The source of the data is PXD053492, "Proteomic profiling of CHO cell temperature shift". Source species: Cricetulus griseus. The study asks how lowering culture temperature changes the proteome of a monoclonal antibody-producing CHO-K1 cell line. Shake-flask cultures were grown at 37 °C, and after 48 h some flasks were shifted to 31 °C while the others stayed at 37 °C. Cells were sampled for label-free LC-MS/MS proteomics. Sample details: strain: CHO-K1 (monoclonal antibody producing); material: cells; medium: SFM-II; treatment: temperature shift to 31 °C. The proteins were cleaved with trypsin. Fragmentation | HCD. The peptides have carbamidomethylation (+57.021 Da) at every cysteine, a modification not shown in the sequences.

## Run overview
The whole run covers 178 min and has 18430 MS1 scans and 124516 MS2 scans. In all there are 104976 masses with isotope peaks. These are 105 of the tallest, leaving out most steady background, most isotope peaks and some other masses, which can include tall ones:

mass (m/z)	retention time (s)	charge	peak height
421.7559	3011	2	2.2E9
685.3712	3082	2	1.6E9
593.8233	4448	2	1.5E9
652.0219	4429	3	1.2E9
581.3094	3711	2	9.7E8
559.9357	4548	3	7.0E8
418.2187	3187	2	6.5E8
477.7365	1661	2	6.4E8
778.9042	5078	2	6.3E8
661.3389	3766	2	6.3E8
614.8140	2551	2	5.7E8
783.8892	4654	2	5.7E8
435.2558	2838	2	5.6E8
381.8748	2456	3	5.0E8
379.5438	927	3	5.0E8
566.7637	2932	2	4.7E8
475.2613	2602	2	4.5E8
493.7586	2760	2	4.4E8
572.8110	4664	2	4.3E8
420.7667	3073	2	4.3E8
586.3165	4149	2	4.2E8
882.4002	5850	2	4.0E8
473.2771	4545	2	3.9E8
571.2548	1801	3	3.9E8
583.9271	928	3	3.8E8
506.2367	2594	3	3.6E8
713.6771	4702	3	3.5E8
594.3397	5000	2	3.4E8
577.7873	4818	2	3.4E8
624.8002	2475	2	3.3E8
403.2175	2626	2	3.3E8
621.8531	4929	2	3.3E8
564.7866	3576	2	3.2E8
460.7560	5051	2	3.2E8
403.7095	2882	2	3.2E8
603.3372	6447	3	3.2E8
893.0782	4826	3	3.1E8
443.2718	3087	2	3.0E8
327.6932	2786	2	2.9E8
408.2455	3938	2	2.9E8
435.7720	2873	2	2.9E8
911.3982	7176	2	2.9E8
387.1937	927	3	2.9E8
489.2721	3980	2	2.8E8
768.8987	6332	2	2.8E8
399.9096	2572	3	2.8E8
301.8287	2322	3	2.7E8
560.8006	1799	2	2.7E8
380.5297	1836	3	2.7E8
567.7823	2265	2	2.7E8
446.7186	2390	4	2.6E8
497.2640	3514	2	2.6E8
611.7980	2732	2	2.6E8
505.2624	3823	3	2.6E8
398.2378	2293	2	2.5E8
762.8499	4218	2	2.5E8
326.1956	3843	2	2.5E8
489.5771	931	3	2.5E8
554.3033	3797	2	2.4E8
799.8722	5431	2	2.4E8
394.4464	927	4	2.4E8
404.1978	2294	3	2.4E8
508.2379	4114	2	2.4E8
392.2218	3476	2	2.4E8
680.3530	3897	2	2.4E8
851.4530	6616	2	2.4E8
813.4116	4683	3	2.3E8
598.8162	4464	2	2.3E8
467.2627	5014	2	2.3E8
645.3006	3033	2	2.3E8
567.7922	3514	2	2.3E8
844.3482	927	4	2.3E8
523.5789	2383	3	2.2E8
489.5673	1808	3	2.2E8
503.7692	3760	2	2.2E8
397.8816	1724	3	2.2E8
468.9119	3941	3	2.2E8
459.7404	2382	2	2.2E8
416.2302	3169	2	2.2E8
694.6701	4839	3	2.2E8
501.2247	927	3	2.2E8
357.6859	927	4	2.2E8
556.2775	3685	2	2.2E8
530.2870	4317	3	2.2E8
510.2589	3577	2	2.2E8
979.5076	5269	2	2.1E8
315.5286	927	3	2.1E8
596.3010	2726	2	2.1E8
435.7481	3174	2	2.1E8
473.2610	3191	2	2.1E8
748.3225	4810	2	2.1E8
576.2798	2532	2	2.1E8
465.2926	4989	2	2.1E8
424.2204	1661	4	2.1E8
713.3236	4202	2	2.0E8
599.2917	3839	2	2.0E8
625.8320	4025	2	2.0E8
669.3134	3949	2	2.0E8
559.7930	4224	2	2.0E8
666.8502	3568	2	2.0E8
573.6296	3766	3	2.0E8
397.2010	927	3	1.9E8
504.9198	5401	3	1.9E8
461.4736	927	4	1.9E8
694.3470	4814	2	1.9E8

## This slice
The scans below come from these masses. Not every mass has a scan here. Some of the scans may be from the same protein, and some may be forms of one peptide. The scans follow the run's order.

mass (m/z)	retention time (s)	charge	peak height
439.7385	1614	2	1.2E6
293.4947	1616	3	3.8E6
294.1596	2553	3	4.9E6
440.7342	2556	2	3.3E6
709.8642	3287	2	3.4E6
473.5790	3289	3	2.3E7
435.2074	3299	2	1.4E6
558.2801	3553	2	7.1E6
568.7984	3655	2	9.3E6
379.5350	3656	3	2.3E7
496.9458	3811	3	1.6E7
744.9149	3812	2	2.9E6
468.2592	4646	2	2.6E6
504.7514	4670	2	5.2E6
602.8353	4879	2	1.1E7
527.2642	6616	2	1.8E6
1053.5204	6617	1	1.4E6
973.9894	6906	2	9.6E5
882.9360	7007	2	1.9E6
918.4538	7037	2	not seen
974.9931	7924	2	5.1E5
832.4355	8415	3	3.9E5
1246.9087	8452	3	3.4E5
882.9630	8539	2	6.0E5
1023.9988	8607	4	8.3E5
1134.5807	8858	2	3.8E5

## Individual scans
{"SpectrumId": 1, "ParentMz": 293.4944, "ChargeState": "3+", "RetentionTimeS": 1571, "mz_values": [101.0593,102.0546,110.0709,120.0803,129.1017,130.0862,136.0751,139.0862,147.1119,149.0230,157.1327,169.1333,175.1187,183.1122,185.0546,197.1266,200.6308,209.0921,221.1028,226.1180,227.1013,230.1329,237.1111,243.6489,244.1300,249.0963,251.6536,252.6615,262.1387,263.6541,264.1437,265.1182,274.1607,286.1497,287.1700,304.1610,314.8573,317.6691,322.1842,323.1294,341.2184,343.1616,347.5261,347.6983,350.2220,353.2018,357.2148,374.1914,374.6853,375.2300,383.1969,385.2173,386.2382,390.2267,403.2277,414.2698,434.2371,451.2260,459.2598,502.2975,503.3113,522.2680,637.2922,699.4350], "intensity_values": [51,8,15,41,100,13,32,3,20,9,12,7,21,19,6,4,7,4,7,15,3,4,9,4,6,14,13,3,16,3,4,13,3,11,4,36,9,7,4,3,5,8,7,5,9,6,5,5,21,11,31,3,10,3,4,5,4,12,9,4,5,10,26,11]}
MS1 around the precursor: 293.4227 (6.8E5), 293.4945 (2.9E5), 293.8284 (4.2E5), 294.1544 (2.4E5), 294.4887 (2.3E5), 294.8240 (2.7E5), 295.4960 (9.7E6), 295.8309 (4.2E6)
Interpreted peaks:
  175.12 y1 +R
  304.16 y2 +E
  451.23 y3 +F
  226.12 y3(2+)
  522.27 y4 +A
  637.29 y5 +D
  383.20 y6(2+) +K
  357.21 b3 +IKD
  286.15 y2-H2O
  374.19 y6-H2O(2+)
  374.69 y6-NH3(2+)
  102.05 imm. E
  120.08 imm. F
Call: IKDAFER
Certainty: 99%
Competing matches: none close
From: 6-phosphogluconate dehydrogenase, decarboxylating (Pgd, A0A8C2LHM0)

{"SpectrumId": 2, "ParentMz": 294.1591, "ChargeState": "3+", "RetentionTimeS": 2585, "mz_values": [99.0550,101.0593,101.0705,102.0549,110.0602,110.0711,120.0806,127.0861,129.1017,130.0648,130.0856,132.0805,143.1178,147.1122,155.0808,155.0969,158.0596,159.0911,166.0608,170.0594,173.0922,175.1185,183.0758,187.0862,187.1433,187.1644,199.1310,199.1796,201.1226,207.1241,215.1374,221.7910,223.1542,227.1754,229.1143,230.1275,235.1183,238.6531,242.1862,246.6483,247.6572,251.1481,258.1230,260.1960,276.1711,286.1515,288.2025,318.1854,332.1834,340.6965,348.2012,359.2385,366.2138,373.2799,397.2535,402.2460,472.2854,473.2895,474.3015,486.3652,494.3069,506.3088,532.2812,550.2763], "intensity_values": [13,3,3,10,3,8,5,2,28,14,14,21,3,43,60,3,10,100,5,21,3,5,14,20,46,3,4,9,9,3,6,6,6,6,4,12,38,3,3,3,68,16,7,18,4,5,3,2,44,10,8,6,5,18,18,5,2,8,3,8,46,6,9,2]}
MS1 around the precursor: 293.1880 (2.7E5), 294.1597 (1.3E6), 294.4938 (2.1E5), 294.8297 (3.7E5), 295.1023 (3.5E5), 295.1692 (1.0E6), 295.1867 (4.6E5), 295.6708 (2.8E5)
Interpreted peaks:
  147.11 y1 +K
  260.20 y2 +I
  397.25 y3 +H
  199.13 y3(2+)
  494.31 y4 +P
  247.66 y4(2+)
  340.70 y5(2+) +W
  251.15 y6(3+) +A
  129.10 y1-H2O
  130.09 y1-NH3
  242.19 y2-H2O
  332.18 y5-NH3(2+)
  183.08 b2-H2O
  102.05 a1
  173.09 a2
  207.12 int. PH-CO
  230.13 int. AW-CO
  235.12 int. PH
  258.12 int. AW
  348.20 int. PHI
  110.07 imm. H
  159.09 imm. W
Call: EAWPHIK
Certainty: 99%
Competing matches: none close
From: 6-phosphogluconate dehydrogenase, decarboxylating (Pgd, A0A8C2LHM0)

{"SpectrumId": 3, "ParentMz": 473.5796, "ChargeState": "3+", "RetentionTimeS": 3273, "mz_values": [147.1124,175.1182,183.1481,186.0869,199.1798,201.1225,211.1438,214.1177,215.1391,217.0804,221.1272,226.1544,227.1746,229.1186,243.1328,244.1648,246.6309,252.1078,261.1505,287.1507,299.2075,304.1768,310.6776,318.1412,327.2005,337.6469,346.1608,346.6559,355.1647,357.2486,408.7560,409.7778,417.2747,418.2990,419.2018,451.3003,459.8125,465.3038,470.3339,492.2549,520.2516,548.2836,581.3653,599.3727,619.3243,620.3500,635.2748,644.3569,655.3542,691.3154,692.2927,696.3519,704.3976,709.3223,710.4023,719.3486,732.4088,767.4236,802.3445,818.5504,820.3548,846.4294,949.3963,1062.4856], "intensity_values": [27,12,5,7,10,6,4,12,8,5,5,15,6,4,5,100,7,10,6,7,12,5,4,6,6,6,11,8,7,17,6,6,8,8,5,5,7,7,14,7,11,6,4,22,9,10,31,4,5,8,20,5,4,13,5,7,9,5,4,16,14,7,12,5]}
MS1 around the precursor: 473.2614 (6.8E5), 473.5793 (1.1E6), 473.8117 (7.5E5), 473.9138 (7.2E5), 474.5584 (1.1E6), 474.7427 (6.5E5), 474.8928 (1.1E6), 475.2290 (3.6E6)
Interpreted peaks:
  147.11 y1 +K
  244.16 y2 +P
  357.25 y3 +L
  470.33 y4 +L
  599.37 y5 +E
  304.18 b2 +FR
  419.20 b3 +D
  520.25 b4 +T
  635.27 b5 +D
  318.14 b5(2+)
  692.29 b6 +G
  346.66 b6(2+)
  820.35 b7 +Q
  949.40 b8 +E
  1062.49 b9 +L
  226.15 y2-H2O
  581.37 y5-H2O
  710.40 y6-NH3
  767.42 y7-NH3
  492.25 y9-NH3(2+)
  287.15 b2-NH3
  337.65 b6-H2O(2+)
  802.34 b7-H2O
  183.15 int. LP-CO
  186.09 int. GQ
  199.18 int. LL-CO
  211.14 int. LP
  215.14 int. EL-CO
  217.08 int. DT
  227.17 int. LL
  243.13 int. EL
Call: FRDTDGQELLPK
Certainty: 99%
Competing matches: none close
From: 6-phosphogluconate dehydrogenase, decarboxylating (Pgd, A0A8C2LHM0)

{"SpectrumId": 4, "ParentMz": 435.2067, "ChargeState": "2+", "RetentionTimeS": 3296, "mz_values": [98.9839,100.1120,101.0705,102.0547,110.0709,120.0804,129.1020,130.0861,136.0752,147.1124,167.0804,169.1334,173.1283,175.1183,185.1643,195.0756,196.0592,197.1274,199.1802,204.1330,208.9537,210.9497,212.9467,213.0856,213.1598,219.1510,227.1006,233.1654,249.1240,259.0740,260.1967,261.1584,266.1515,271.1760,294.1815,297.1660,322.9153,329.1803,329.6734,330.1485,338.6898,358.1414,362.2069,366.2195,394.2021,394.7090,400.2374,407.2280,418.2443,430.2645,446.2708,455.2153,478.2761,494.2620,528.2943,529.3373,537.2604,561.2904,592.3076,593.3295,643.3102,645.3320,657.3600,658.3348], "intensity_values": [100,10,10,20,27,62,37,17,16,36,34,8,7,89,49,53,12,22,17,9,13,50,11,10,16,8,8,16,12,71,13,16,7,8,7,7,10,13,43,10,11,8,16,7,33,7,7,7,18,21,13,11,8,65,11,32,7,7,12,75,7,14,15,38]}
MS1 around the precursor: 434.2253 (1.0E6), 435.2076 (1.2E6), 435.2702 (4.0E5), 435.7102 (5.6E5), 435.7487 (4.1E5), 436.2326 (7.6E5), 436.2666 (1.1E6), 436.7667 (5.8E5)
Interpreted peaks:
  147.11 y1 +K
  260.20 y2 +L
  407.23 y3 +M(ox)
  494.26 y4 +S
  593.33 y5 +V
  297.17 y5(2+)
  129.10 y1-H2O
  130.09 y1-NH3
  430.26 y4-CH4SO
  213.09 b2-CH4SO
  259.07 b2-H2O
  358.14 b3-H2O
  102.05 a1
Call: EM(ox)VSM(ox)LK
Certainty: 99%
Competing matches: none close
From: 6-phosphogluconate dehydrogenase, decarboxylating (Pgd, A0A8C2LHM0)

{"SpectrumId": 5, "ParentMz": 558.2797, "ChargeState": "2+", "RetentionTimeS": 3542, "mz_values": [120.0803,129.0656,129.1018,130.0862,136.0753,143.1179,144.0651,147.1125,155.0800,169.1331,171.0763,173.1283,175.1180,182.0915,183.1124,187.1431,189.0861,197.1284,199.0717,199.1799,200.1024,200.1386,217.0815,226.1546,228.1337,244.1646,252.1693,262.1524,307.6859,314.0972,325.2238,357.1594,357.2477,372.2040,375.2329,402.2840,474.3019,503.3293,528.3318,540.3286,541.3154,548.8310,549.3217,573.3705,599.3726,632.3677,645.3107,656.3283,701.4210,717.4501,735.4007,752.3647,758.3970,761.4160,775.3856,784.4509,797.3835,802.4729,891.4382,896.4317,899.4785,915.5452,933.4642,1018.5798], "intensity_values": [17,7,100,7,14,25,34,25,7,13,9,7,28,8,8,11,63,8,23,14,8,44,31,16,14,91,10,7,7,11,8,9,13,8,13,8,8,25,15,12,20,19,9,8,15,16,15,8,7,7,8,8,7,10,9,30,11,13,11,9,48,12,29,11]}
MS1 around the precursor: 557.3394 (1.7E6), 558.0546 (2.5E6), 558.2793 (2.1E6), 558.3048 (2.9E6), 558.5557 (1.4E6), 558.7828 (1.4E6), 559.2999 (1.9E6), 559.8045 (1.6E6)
Compared with scan 3, this peptide measures about 303.17 Da lighter. Shared peaks include that scan's y1, y2, y3 and y5. Shifted by that mass: scan 3's b4 to 217.08 (b2 here).
Interpreted peaks:
  147.11 y1 +K
  244.16 y2 +P
  357.25 y3 +L
  599.37 y5 +EL
  784.45 y7 +GQ
  899.48 y8 +D
  217.08 b2 +DT
  129.10 y1-H2O
  130.09 y1-NH3
  226.15 y2-H2O
  199.07 b2-H2O
  314.10 b3-H2O
  189.09 a2
Call: DTDGQELLPK
Certainty: 99%
Competing matches: none close
From: 6-phosphogluconate dehydrogenase, decarboxylating (Pgd, A0A8C2LHM0)
Further peaks fit a co-eluting peptide: QAITQVVISR (2+), giving y1 175.12, b2 200.10, y3 375.23, y4 474.30, y5 573.37, y7 802.47

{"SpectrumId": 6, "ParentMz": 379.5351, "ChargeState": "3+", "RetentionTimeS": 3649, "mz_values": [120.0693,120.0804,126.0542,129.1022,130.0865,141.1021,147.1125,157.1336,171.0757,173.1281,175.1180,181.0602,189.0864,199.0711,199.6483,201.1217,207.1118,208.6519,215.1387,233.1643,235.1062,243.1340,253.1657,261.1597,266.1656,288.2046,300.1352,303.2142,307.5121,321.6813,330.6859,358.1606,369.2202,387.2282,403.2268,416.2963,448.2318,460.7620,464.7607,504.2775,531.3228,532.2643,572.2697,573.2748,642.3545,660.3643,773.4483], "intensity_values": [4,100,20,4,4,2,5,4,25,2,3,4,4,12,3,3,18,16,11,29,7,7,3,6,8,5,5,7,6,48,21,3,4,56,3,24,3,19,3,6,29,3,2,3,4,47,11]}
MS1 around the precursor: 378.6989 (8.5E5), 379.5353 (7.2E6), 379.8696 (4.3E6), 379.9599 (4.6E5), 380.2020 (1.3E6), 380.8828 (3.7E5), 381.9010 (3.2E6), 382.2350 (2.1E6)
Interpreted peaks:
  147.11 y1 +K
  303.21 y2 +R
  416.30 y3 +I
  208.65 y3(2+)
  531.32 y4 +D
  266.17 y4(2+)
  660.36 y5 +E
  330.69 y5(2+)
  773.45 y6 +L
  387.23 y6(2+)
  460.76 y7(2+) +F
  307.51 y7(3+)
  504.28 y8(2+) +S
  129.10 y1-H2O
  130.09 y1-NH3
  642.35 y5-H2O
  321.68 y5-H2O(2+)
  199.07 b2-H2O
  189.09 a2
  207.11 int. SF-CO
  215.14 int. LE-CO
  233.16 int. FL-CO
  235.11 int. SF
  243.13 int. LE
  261.16 int. FL
  358.16 int. LED
  120.08 imm. F
Call: ESFLEDIRK
Certainty: 99%
Competing matches: none close
From: 6-phosphogluconate dehydrogenase, decarboxylating (Pgd, A0A8C2LHM0)

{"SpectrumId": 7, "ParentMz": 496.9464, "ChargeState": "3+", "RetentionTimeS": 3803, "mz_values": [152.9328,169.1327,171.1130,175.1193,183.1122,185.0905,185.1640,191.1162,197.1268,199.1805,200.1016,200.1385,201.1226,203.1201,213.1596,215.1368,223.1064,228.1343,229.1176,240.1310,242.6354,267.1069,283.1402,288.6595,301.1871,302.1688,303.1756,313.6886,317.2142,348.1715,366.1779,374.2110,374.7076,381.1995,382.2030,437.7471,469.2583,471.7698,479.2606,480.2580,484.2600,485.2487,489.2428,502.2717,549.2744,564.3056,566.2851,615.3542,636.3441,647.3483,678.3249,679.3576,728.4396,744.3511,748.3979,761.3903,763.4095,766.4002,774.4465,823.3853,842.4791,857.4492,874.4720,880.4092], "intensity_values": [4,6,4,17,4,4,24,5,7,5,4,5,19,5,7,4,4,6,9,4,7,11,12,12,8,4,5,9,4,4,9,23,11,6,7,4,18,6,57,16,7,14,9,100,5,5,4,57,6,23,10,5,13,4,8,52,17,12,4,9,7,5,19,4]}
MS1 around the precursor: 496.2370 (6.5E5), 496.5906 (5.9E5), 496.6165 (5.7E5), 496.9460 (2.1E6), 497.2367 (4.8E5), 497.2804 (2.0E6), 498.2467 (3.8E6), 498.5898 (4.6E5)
Interpreted peaks:
  175.12 y1 +R
  303.18 y2 +Q
  374.21 y3 +A
  502.27 y4 +Q
  615.35 y5 +I
  728.44 y6 +L
  842.48 y7 +N
  267.11 b2 +HE
  366.18 b3 +V
  479.26 b4 +L
  240.13 b4(2+)
  288.66 b5(2+) +P
  647.35 b6 +A
  761.39 b7 +N
  381.20 b7(2+)
  874.47 b8 +L
  437.75 b8(2+)
  484.26 y4-H2O
  485.25 y4-NH3
  857.45 b8-NH3
  185.16 int. VL-CO
  200.10 int. QA
  200.14 int. NL-CO
  201.12 int. EV-CO
  213.16 int. VL
  228.13 int. NL
  229.12 int. EV
  283.14 int. PAN
Call: HEVLPANLIQAQR
Certainty: 99%
Competing matches: none close
From: 6-phosphogluconate dehydrogenase, decarboxylating (Pgd, A0A8C2LHM0)

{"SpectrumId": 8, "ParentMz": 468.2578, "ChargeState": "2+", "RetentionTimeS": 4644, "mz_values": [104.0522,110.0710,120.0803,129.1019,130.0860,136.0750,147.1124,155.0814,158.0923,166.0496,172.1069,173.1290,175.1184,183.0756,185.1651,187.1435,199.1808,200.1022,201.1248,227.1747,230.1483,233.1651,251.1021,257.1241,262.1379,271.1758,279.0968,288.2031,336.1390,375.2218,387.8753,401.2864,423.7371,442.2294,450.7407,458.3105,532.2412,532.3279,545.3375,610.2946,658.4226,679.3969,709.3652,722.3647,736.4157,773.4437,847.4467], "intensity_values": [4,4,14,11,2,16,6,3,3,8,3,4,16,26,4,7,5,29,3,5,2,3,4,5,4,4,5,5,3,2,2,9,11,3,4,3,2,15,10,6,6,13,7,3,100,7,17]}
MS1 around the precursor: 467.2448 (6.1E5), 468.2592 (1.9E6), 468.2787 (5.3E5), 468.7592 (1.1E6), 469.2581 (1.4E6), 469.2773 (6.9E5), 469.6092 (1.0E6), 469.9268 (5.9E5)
Interpreted peaks:
  175.12 y1 +R
  288.20 y2 +L
  401.29 y3 +L
  532.33 y4 +M
  679.40 y5 +F
  736.42 y6 +G
  200.10 b2 +AQ
  257.12 b3 +G
  158.09 y1-NH3
  271.18 y2-NH3
  847.45 y7-NH3
  183.08 b2-NH3
  172.11 a2
  199.18 int. LL-CO
  227.17 int. LL
  336.14 int. GFM
  104.05 imm. M
  120.08 imm. F
Call: AQGFMLLR
Certainty: 99%
Competing matches: none close
From: 6-phosphogluconate dehydrogenase, decarboxylating (Pgd, A0A8C2LHM0)

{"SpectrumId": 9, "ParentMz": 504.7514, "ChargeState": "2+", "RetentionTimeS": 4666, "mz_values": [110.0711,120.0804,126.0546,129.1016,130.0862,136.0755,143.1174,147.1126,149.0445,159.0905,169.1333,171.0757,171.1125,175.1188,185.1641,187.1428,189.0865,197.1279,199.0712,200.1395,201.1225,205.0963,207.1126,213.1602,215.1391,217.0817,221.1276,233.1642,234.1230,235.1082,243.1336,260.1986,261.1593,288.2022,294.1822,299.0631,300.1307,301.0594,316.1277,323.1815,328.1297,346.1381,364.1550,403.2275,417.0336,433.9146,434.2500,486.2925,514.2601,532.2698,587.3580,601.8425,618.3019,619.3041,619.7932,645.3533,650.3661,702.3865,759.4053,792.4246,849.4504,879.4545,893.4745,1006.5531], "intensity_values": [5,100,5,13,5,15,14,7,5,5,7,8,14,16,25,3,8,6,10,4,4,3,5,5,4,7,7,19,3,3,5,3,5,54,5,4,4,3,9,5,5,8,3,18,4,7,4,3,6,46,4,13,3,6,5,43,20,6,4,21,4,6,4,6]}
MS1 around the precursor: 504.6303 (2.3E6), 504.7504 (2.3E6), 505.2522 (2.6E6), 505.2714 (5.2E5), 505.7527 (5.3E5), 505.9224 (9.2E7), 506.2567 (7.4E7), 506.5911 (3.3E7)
Relative to scan 6, the neutral mass is about 128.10 Da lighter. Shifted by that mass: scan 6's y2 to 175.12 (y1 here), y3 to 288.20 (y2 here), y4 to 403.23 (y3 here), y5 to 532.27 (y4 here), y6 to 645.35 (y5 here).
Interpreted peaks:
  175.12 y1 +R
  288.20 y2 +I
  403.23 y3 +D
  532.27 y4 +E
  645.35 y5 +L
  323.18 y5(2+)
  792.42 y6 +F
  879.45 y7 +S
  217.08 b2 +ES
  514.26 y4-H2O
  199.07 b2-H2O
  346.14 b3-H2O
  189.09 a2
  207.11 int. SF-CO
  215.14 int. LE-CO
  233.16 int. FL-CO
  235.11 int. SF
  243.13 int. LE
  261.16 int. FL
  120.08 imm. F
Call: ESFLEDIR
Certainty: 99%
Competing matches: none close
From: 6-phosphogluconate dehydrogenase, decarboxylating (Pgd, A0A8C2LHM0)

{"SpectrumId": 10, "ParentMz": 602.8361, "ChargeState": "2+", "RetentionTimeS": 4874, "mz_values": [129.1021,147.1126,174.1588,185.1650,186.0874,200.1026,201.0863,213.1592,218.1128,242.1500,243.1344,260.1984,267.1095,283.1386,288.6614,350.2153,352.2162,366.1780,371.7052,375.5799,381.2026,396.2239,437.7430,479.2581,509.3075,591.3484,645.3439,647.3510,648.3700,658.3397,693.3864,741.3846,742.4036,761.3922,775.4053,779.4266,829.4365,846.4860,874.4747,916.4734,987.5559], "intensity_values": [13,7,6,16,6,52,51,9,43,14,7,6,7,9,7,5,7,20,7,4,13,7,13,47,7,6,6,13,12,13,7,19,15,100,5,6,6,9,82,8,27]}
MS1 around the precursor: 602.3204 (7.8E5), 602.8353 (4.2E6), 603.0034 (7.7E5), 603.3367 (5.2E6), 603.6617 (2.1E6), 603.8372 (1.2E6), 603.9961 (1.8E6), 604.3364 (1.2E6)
Relative to scan 7, the neutral mass is about 284.16 Da lighter. The peaks in common include scan 7's b3, b4, b5(2+), b6, b7, b7(2+), b8 and b8(2+). Shifted by that mass: that scan's y4 to 218.11 (y2 here).
Interpreted peaks:
  218.11 y2 +QA
  267.11 b2 +HE
  366.18 b3 +V
  479.26 b4 +L
  288.66 b5(2+) +P
  647.35 b6 +A
  761.39 b7 +N
  381.20 b7(2+)
  874.47 b8 +L
  437.74 b8(2+)
  987.56 b9 +I
  200.10 y2-H2O
  201.09 y2-NH3
  846.49 a8
  185.17 int. VL-CO
  186.09 int. AN
  213.16 int. VL
  242.15 int. IQ
  283.14 int. PAN
  396.22 int. LPAN
  509.31 int. PANLI
Call: HEVLPANLIQA
Certainty: 99%
Competing matches: none close
From: 6-phosphogluconate dehydrogenase, decarboxylating (Pgd, A0A8C2LHM0)

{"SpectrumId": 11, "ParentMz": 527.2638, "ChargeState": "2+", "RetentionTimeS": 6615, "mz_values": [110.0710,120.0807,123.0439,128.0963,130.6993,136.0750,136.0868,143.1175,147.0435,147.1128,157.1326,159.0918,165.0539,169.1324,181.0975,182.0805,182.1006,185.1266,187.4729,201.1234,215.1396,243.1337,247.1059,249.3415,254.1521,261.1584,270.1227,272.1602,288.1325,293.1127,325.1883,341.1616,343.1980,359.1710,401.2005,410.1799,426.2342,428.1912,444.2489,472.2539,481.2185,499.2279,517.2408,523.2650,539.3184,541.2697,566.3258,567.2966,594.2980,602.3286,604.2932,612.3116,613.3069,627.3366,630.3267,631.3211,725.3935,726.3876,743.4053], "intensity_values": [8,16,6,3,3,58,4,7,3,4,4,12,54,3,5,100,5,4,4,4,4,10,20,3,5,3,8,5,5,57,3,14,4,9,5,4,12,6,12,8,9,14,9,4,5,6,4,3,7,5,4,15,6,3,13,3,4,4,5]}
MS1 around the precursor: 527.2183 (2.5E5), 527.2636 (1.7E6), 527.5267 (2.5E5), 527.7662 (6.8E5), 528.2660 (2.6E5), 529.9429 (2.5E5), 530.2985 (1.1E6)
Interpreted peaks:
  182.08 y1 +Y
  288.13 b2 +WT
  359.17 b3 +A
  472.25 b4 +I
  630.33 b6 +SA
  743.41 b7 +L
  293.11 y2-H2O
  270.12 b2-H2O
  341.16 b3-H2O
  541.27 b5-H2O
  612.31 b6-H2O
  725.39 b7-H2O
  602.33 a6
  157.13 int. AI-CO
  185.13 int. AI
  201.12 int. IS
  215.14 int. LE-CO
  243.13 int. LE
  272.16 int. AIS
  343.20 int. AISA
  401.20 int. SALE
  136.08 imm. Y
  159.09 imm. W
Call: WTAISALEY
Certainty: 99%
Competing matches: none close
From: 6-phosphogluconate dehydrogenase, decarboxylating (Pgd, A0A8C2LHM0)

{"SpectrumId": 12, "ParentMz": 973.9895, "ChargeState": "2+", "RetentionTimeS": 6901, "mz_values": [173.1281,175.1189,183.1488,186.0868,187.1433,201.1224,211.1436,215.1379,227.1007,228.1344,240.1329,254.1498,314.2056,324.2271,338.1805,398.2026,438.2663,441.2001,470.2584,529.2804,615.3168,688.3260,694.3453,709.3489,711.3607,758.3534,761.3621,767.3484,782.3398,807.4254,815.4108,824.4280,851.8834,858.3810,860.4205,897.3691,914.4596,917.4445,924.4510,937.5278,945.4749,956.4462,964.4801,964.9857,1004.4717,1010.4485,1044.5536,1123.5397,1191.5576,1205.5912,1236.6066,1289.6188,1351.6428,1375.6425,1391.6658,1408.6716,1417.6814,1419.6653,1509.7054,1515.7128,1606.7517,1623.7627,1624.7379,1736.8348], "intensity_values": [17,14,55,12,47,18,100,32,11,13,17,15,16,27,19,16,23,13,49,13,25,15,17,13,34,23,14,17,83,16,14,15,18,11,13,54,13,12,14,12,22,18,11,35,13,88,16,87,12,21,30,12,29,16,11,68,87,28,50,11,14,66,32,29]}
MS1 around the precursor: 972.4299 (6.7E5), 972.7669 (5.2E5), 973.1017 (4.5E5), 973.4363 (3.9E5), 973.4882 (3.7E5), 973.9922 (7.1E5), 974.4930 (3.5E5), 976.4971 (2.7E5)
Interpreted peaks:
  175.12 y1 +R
  338.18 y2 +Y
  782.34 y7
  897.37 y8 +D
  1010.45 y9 +I
  1123.54 y10 +I
  1236.61 y11 +I
  1351.64 y12 +D
  1408.67 y13 +G
  1509.71 y14 +T
  1623.76 y15 +N
  1736.83 y16 +L
  211.14 b2 +PL
  324.23 b3 +L
  438.27 b4 +N
  711.36 b7 +TGD
  937.53 b9 +II
  1391.67 y13-NH3
  1606.75 y15-NH3
  860.42 y16-NH3(2+)
  694.35 b7-NH3
  807.43 b8-NH3
  183.15 a2
  964.99 prec-H2O(2+)
  228.13 int. LN
Call: PLLNTGDIIIDGGNSEYR
Certainty: 99%
Competing matches: none close
From: 6-phosphogluconate dehydrogenase, decarboxylating (Pgd, A0A8C2LHM0)

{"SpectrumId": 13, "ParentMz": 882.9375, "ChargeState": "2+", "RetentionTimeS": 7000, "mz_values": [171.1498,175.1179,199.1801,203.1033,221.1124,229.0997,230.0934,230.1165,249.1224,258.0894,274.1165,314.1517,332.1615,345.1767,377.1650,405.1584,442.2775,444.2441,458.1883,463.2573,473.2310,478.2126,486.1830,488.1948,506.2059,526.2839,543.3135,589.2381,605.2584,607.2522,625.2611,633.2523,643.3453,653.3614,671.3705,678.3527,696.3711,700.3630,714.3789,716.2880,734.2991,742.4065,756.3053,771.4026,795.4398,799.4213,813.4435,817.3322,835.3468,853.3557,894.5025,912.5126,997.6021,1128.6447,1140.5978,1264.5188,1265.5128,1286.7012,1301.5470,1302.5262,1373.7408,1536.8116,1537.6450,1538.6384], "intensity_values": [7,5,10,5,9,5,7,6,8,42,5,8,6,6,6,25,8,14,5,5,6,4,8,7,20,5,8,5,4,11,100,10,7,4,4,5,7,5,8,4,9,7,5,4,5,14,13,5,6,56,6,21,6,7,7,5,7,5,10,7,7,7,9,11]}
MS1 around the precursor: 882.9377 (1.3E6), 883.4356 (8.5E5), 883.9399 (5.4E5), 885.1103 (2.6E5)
Interpreted peaks:
  221.11 y2 +TT
  625.26 y5 +PCF
  756.31 y6 +M
  853.36 y7 +P
  444.24 b5
  543.31 b6 +V
  671.37 b7 +Q
  742.41 b8 +A
  799.42 b9 +G
  912.51 b10 +I
  1140.60 b12 +PM
  203.10 y2-H2O
  607.25 y5-H2O
  835.35 y7-H2O
  653.36 b7-H2O
  894.50 b10-H2O
  171.15 a2
  229.10 int. PM
  230.09 int. PC-CO
  249.12 int. FT
  258.09 int. PC
  345.18 int. VSTG
  405.16 int. PCF
  486.18 int. PMPC
  506.21 int. PCFT
  633.25 int. PMPCF
  734.30 int. PMPCFT
Call: VVSTGVQAGIPMPCFTT
Certainty: 99%
Competing matches: none close
From: 6-phosphogluconate dehydrogenase, decarboxylating (Pgd, A0A8C2LHM0)

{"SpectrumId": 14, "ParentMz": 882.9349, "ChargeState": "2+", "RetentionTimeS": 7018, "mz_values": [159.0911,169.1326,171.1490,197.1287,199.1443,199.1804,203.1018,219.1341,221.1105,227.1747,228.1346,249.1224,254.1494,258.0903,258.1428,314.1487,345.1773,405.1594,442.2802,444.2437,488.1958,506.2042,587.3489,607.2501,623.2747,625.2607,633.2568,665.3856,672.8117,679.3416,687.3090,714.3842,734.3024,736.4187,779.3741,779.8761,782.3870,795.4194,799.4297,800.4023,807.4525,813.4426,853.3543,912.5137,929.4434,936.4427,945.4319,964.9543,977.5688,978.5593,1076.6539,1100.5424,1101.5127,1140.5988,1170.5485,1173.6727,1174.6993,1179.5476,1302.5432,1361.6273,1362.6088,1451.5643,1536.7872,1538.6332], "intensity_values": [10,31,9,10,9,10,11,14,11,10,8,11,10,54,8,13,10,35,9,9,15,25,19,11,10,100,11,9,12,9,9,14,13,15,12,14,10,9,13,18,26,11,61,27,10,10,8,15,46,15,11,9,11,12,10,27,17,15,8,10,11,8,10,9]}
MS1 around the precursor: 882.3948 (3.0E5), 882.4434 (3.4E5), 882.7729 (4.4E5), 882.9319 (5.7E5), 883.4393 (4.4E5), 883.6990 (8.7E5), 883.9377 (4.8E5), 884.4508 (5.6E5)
The same precursor as scan 13 and at about the same time. Recurring here: scan 13's b5, b9, b10, b12, y2, y5 and y7.
Interpreted peaks:
  221.11 y2 +TT
  625.26 y5 +PCF
  853.35 y7 +PM
  199.14 b2 +VV
  444.24 b5 +STG
  799.43 b9
  912.51 b10 +I
  1140.60 b12 +PM
  203.10 y2-H2O
  607.25 y5-H2O
  1361.63 y13-NH3
  171.15 a2
  258.14 int. TGV
  345.18 int. VSTG
  405.16 int. PCF
  506.20 int. PCFT
  734.30 int. PMPCFT
Call: VVSTGVQAGIPMPCFTT
Certainty: 90%
Competing matches: none close
From: 6-phosphogluconate dehydrogenase, decarboxylating (Pgd, A0A8C2LHM0)

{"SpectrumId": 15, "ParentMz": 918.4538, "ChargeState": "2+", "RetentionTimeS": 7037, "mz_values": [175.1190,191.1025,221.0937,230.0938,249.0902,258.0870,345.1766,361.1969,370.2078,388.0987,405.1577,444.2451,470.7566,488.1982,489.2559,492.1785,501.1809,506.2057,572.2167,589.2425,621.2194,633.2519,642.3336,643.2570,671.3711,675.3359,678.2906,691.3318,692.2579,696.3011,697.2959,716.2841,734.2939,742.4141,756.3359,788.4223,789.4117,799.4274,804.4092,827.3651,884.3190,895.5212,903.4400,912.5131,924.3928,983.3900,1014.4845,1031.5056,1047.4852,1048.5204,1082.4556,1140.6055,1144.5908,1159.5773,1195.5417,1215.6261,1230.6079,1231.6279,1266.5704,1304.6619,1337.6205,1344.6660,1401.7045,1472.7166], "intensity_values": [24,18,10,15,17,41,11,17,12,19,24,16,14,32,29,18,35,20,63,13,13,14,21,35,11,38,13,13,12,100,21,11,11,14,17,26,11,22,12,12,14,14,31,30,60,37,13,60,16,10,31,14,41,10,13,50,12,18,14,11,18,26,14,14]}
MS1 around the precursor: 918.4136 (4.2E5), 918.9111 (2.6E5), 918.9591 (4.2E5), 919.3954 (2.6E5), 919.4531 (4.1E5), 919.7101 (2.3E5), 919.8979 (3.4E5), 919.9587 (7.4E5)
Compared with scan 13, this peptide measures about 71.03 Da heavier. The peaks in common include scan 13's b5, b7, b8, b9, b10 and b12. Shifted by that mass: that scan's y5 to 696.30 (y6 here), y7 to 924.39 (y8 here).
Interpreted peaks:
  191.10 y2 +TA
  696.30 y6
  924.39 y8 +PM
  444.25 b5
  671.37 b7 +VQ
  742.41 b8 +A
  799.43 b9 +G
  912.51 b10 +I
  1140.61 b12 +PM
  678.29 y6-H2O
  345.18 int. VSTG
  370.21 int. QAGI
  405.16 int. PCF
  506.21 int. PCFT
  633.25 int. PMPCF
  734.29 int. PMPCFT
Call: VVSTGVQAGIPMPCFTTA
Certainty: 90%
Competing matches: none close
From: 6-phosphogluconate dehydrogenase, decarboxylating (Pgd, A0A8C2LHM0)

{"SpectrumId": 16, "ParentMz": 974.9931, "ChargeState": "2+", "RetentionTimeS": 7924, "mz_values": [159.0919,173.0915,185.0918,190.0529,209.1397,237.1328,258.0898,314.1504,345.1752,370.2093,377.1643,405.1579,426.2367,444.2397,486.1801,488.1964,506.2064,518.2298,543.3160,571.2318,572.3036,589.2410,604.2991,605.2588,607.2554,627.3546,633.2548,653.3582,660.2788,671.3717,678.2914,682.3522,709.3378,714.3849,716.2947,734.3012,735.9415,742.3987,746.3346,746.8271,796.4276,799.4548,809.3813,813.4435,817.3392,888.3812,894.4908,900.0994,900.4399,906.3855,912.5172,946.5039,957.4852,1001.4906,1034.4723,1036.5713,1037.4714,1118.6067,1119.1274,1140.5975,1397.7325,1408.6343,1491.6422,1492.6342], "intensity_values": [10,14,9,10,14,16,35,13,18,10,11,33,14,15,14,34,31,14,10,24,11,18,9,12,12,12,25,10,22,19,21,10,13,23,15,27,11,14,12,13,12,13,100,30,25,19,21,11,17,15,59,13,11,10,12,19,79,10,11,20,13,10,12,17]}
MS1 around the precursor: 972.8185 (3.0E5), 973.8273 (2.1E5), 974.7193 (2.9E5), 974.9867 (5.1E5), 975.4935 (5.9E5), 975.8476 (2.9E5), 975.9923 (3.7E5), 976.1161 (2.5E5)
Relative to scan 15, the neutral mass is about 113.08 Da heavier. The peaks in common include that scan's b5, b7, b8, b10 and b12. Moved by the same mass: scan 15's y6 to 809.38 (y7 here), y8 to 1037.47 (y9 here).
Interpreted peaks:
  809.38 y7
  1037.47 y9 +PM
  444.24 b5
  543.32 b6 +V
  671.37 b7 +Q
  742.40 b8 +A
  912.52 b10 +GI
  1140.60 b12 +PM
  426.24 b5-H2O
  653.36 b7-H2O
  894.49 b10-H2O
  345.18 int. VSTG
  405.16 int. PCF
  486.18 int. PMPC
  506.21 int. PCFT
  678.29 int. PCFTTA
Call: VVSTGVQAGIPMPCFTTAL
Certainty: 90%
Competing matches: none close
From: 6-phosphogluconate dehydrogenase, decarboxylating (Pgd, A0A8C2LHM0)

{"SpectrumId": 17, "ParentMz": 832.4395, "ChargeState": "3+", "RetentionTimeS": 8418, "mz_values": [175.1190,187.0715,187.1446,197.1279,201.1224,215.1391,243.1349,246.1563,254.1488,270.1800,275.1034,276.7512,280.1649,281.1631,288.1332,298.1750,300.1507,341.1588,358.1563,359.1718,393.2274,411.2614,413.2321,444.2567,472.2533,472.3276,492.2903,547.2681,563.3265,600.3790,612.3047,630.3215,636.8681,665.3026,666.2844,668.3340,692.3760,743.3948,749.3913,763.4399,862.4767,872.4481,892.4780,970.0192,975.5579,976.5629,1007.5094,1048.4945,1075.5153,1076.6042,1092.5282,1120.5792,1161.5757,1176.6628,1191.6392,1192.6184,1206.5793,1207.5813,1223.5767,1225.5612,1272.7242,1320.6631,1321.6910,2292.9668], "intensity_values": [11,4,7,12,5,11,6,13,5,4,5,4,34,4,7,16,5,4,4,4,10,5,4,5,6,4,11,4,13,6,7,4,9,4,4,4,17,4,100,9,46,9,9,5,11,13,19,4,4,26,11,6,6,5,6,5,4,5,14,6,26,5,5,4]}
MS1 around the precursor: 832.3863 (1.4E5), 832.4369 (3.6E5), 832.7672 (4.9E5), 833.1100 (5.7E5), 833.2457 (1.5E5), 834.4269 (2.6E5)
Against scan 11, this peptide measures about 1441.78 Da heavier. Recurring here: that scan's b2, b3, b4 and b6.
Interpreted peaks:
  175.12 y1 +R
  246.16 y2 +A
  393.23 y3 +F
  492.29 y4 +V
  563.33 y5 +A
  692.38 y6 +E
  749.39 y7 +G
  862.48 y8 +I
  975.56 y9 +L
  1076.60 y10 +T
  1272.72 y12 +PV
  636.87 y12(2+)
  288.13 b2 +WT
  359.17 b3 +A
  472.25 b4 +I
  630.32 b6 +SA
  872.45 b8 +LE
  1092.53 b10 +YG
  1223.58 b11 +M
  341.16 b3-H2O
  612.30 b6-H2O
  444.26 a4
  187.07 int. GE
  187.14 int. TL-CO
  197.13 int. PV
  201.12 int. IS
  215.14 int. TL
  243.13 int. LE
  280.16 int. PVT-H2O
  298.18 int. PVT
  411.26 int. PVTL
  976.56 y9 M+1
Call: WTAISALEYGMPVTLIGEAVFAR
Certainty: 99%
Competing matches: none close
From: 6-phosphogluconate dehydrogenase, decarboxylating (Pgd, A0A8C2LHM0)

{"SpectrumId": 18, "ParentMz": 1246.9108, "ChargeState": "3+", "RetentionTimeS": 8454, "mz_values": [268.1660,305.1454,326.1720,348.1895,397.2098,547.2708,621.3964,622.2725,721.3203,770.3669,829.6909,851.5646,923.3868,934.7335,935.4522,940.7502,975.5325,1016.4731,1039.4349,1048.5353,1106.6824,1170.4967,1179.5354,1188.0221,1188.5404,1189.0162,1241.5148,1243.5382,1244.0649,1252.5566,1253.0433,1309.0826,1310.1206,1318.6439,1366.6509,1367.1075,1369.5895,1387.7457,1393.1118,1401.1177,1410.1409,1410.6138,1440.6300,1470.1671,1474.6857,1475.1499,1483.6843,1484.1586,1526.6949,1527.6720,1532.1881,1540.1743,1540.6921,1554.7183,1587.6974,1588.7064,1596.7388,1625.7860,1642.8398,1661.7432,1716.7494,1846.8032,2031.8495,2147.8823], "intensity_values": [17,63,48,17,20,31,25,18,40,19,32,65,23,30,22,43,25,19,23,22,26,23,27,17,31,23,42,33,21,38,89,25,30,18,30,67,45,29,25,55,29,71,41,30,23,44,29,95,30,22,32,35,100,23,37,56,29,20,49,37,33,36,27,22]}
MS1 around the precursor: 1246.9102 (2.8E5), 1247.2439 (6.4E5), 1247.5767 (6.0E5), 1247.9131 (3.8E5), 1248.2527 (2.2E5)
Interpreted peaks:
  305.15 y3 +TAN
  547.27 y5 +EI
  1039.43 b9
  1170.50 b10 +M
  1241.51 b11 +A
  1369.59 b12 +Q
  1440.63 b13 +A
  1587.70 b14 +F
  1716.75 b15 +E
  923.39 b16(2+) +E
  2031.85 b17 +W
  1188.02 b20(2+) +NKT
  1252.56 b21(2+) +E
  1309.08 b22(2+) +L
  1410.14 b24(2+) +DS
  1540.17 b26(2+) +FL
  1596.74 b27(2+) +I
  1179.54 b20-NH3(2+)
  1243.54 b21-H2O(2+)
  1401.12 b24-H2O(2+)
  1475.15 b25-NH3(2+)
  348.19 int. SFL
  1588.71 b14 M+1
Call: DVLGMQHEEMAQAFEEWNKTELDSFLIEITAN
Certainty: 99%
Competing matches: none close
From: 6-phosphogluconate dehydrogenase, decarboxylating (Pgd, A0A8C2LHM0)

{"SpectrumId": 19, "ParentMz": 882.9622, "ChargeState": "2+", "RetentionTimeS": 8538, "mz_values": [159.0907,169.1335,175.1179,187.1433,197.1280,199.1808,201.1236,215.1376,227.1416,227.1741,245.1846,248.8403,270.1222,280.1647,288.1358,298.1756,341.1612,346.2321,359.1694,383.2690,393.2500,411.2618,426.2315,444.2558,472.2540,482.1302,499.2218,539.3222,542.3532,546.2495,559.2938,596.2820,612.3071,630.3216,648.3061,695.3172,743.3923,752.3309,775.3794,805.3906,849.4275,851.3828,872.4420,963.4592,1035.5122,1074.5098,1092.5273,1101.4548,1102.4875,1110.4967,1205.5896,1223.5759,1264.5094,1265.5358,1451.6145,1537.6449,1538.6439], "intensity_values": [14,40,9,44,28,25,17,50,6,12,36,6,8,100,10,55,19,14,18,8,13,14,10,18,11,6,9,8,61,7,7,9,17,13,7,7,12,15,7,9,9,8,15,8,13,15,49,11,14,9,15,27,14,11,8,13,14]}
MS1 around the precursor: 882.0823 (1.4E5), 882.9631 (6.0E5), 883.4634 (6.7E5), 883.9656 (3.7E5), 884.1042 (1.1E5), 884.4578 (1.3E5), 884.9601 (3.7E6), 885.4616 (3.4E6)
Against scan 11, the neutral mass is about 711.40 Da heavier. Recurring here: that scan's b2, b3, b4 and b6.
Interpreted peaks:
  245.18 y2 +LI
  346.23 y3 +T
  542.35 y5 +PV
  288.14 b2 +WT
  359.17 b3 +A
  472.25 b4 +I
  630.32 b6 +SA
  872.44 b8 +LE
  1035.51 b9 +Y
  1092.53 b10 +G
  1223.58 b11 +M
  227.17 y2-H2O
  270.12 b2-H2O
  341.16 b3-H2O
  612.31 b6-H2O
  1074.51 b10-H2O
  444.26 a4
  280.16 int. PVT-H2O
  298.18 int. PVT
  411.26 int. PVTL
  159.09 imm. W
Call: WTAISALEYGMPVTLI
Certainty: 99%
Competing matches: none close
From: 6-phosphogluconate dehydrogenase, decarboxylating (Pgd, A0A8C2LHM0)

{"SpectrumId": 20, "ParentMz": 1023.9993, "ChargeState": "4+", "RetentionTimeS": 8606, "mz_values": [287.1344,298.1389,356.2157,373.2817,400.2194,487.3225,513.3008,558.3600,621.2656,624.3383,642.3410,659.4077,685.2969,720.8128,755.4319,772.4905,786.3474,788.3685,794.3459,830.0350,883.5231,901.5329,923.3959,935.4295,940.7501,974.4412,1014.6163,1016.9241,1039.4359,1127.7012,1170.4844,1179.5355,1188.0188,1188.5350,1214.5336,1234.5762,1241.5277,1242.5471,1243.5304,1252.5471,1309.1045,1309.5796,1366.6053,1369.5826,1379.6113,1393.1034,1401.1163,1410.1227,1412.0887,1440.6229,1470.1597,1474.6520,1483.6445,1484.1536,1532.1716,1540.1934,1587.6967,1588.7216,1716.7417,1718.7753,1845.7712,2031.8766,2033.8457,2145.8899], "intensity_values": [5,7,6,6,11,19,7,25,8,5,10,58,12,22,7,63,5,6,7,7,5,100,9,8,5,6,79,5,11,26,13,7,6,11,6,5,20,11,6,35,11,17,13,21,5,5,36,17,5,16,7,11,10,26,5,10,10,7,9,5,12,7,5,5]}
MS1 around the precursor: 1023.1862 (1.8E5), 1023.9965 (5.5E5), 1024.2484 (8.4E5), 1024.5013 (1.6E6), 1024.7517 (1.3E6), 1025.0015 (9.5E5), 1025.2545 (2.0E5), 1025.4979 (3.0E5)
Compared with scan 18, the neutral mass is about 354.26 Da heavier. Shared peaks include scan 18's b15, b16(2+), b17, b20(2+), b21(2+), b22(2+), b24(2+) and b26(2+). Moved by the same mass: that scan's y3 to 659.41 (y6 here), y5 to 901.53 (y8 here).
Interpreted peaks:
  373.28 y3 +ILK
  487.32 y4 +N
  558.36 y5 +A
  659.41 y6 +T
  772.49 y7 +I
  901.53 y8 +E
  1014.62 y9 +I
  1127.70 y10 +L
  1039.44 b9
  1170.48 b10 +M
  1241.53 b11 +A
  621.27 b11(2+)
  1369.58 b12 +Q
  685.30 b12(2+)
  1440.62 b13 +A
  720.81 b13(2+)
  1587.70 b14 +F
  794.35 b14(2+)
  1716.74 b15 +E
  1845.77 b16 +E
  923.40 b16(2+)
  2031.88 b17 +W
  2145.89 b18 +N
  1188.02 b20(2+) +KT
  1252.55 b21(2+) +E
  1309.10 b22(2+) +L
  1366.61 b23(2+) +D
  1410.12 b24(2+) +S
  1483.64 b25(2+) +F
  1540.19 b26(2+) +L
  883.52 y8-H2O
  1243.53 b21-H2O(2+)
  1401.12 b24-H2O(2+)
  1474.65 b25-H2O(2+)
  287.13 int. TAN
  356.22 int. LIE
  400.22 int. ITAN
  1484.15 b25(2+) M+1
Call: DVLGMQHEEMAQAFEEWNKTELDSFLIEITANILK
Certainty: 99%
Competing matches: none close
From: 6-phosphogluconate dehydrogenase, decarboxylating (Pgd, A0A8C2LHM0)

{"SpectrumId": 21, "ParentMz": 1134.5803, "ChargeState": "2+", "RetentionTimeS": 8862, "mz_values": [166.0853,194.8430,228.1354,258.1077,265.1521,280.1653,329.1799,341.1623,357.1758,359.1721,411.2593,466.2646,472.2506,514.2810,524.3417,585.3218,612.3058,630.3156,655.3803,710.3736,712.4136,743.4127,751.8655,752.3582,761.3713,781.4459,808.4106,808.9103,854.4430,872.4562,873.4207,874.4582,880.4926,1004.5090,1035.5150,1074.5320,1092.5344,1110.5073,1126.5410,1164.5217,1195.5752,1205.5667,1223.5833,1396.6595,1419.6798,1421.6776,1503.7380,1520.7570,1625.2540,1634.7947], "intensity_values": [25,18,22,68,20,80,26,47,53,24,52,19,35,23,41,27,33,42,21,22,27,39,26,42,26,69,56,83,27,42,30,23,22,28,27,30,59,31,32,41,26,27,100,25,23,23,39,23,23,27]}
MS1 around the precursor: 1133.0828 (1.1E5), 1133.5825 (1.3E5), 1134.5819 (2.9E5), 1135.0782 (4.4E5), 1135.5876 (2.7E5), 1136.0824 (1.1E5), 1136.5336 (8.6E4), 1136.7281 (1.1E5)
Relative to scan 17, this peptide measures about 227.15 Da lighter. Shared peaks include that scan's b3, b4, b6, b8, b10 and b11.
Interpreted peaks:
  166.09 y1 +F
  265.15 y2 +V
  359.17 b3 +WTA
  472.25 b4 +I
  630.32 b6 +SA
  743.41 b7 +L
  872.46 b8 +E
  1035.52 b9 +Y
  1092.53 b10 +G
  1223.58 b11 +M
  1419.68 b13 +PV
  1520.76 b14 +T
  341.16 b3-H2O
  612.31 b6-H2O
  854.44 b8-H2O
  1074.53 b10-H2O
  1205.57 b11-H2O
  1195.58 a11
  258.11 int. GEA
  357.18 int. GEAV
  411.26 int. PVTL
  524.34 int. PVTLI
Call: WTAISALEYGMPVTLIGEAVF
Certainty: 98%
Competing matches: none close
From: 6-phosphogluconate dehydrogenase, decarboxylating (Pgd, A0A8C2LHM0)

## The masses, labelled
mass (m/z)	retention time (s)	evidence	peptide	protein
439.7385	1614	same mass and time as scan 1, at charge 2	IKDAFER	Pgd
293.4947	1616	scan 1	IKDAFER	Pgd
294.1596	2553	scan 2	EAWPHIK	Pgd
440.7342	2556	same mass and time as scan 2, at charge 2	EAWPHIK	Pgd
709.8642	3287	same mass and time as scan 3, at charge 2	FRDTDGQELLPK	Pgd
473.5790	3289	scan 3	FRDTDGQELLPK	Pgd
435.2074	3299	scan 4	EM(ox)VSM(ox)LK	Pgd
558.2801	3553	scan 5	DTDGQELLPK	Pgd
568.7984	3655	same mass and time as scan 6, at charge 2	ESFLEDIRK	Pgd
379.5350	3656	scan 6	ESFLEDIRK	Pgd
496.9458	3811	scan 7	HEVLPANLIQAQR	Pgd
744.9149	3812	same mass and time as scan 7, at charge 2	HEVLPANLIQAQR	Pgd
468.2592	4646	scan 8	AQGFMLLR	Pgd
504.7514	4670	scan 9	ESFLEDIR	Pgd
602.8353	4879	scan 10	HEVLPANLIQA	Pgd
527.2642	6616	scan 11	WTAISALEY	Pgd
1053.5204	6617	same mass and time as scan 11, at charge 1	WTAISALEY	Pgd
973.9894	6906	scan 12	PLLNTGDIIIDGGNSEYR	Pgd
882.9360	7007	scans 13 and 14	VVSTGVQAGIPMPCFTT	Pgd
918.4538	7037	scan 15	VVSTGVQAGIPMPCFTTA	Pgd
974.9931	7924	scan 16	VVSTGVQAGIPMPCFTTAL	Pgd
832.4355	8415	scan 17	WTAISALEYGMPVTLIGEAVFAR	Pgd
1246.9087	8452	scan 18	DVLGMQHEEMAQAFEEWNKTELDSFLIEITAN	Pgd
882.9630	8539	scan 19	WTAISALEYGMPVTLI	Pgd
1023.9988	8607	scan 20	DVLGMQHEEMAQAFEEWNKTELDSFLIEITANILK	Pgd
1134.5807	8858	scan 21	WTAISALEYGMPVTLIGEAVF	Pgd

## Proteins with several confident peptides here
- Scans 1, 2, 3, 4, 5, 6, 7, 8, 9, 10, 11, 12, 13, 14, 15, 16, 17, 18, 19, 20 and 21: 20 peptides of 6-phosphogluconate dehydrogenase, decarboxylating (Pgd, A0A8C2LHM0). These scans cover residues 60-66, 90-107, 148-154, 207-253, 266-288, 317-325, 336-343, 376-382, 409-427 and 435-447 of its 483 residues.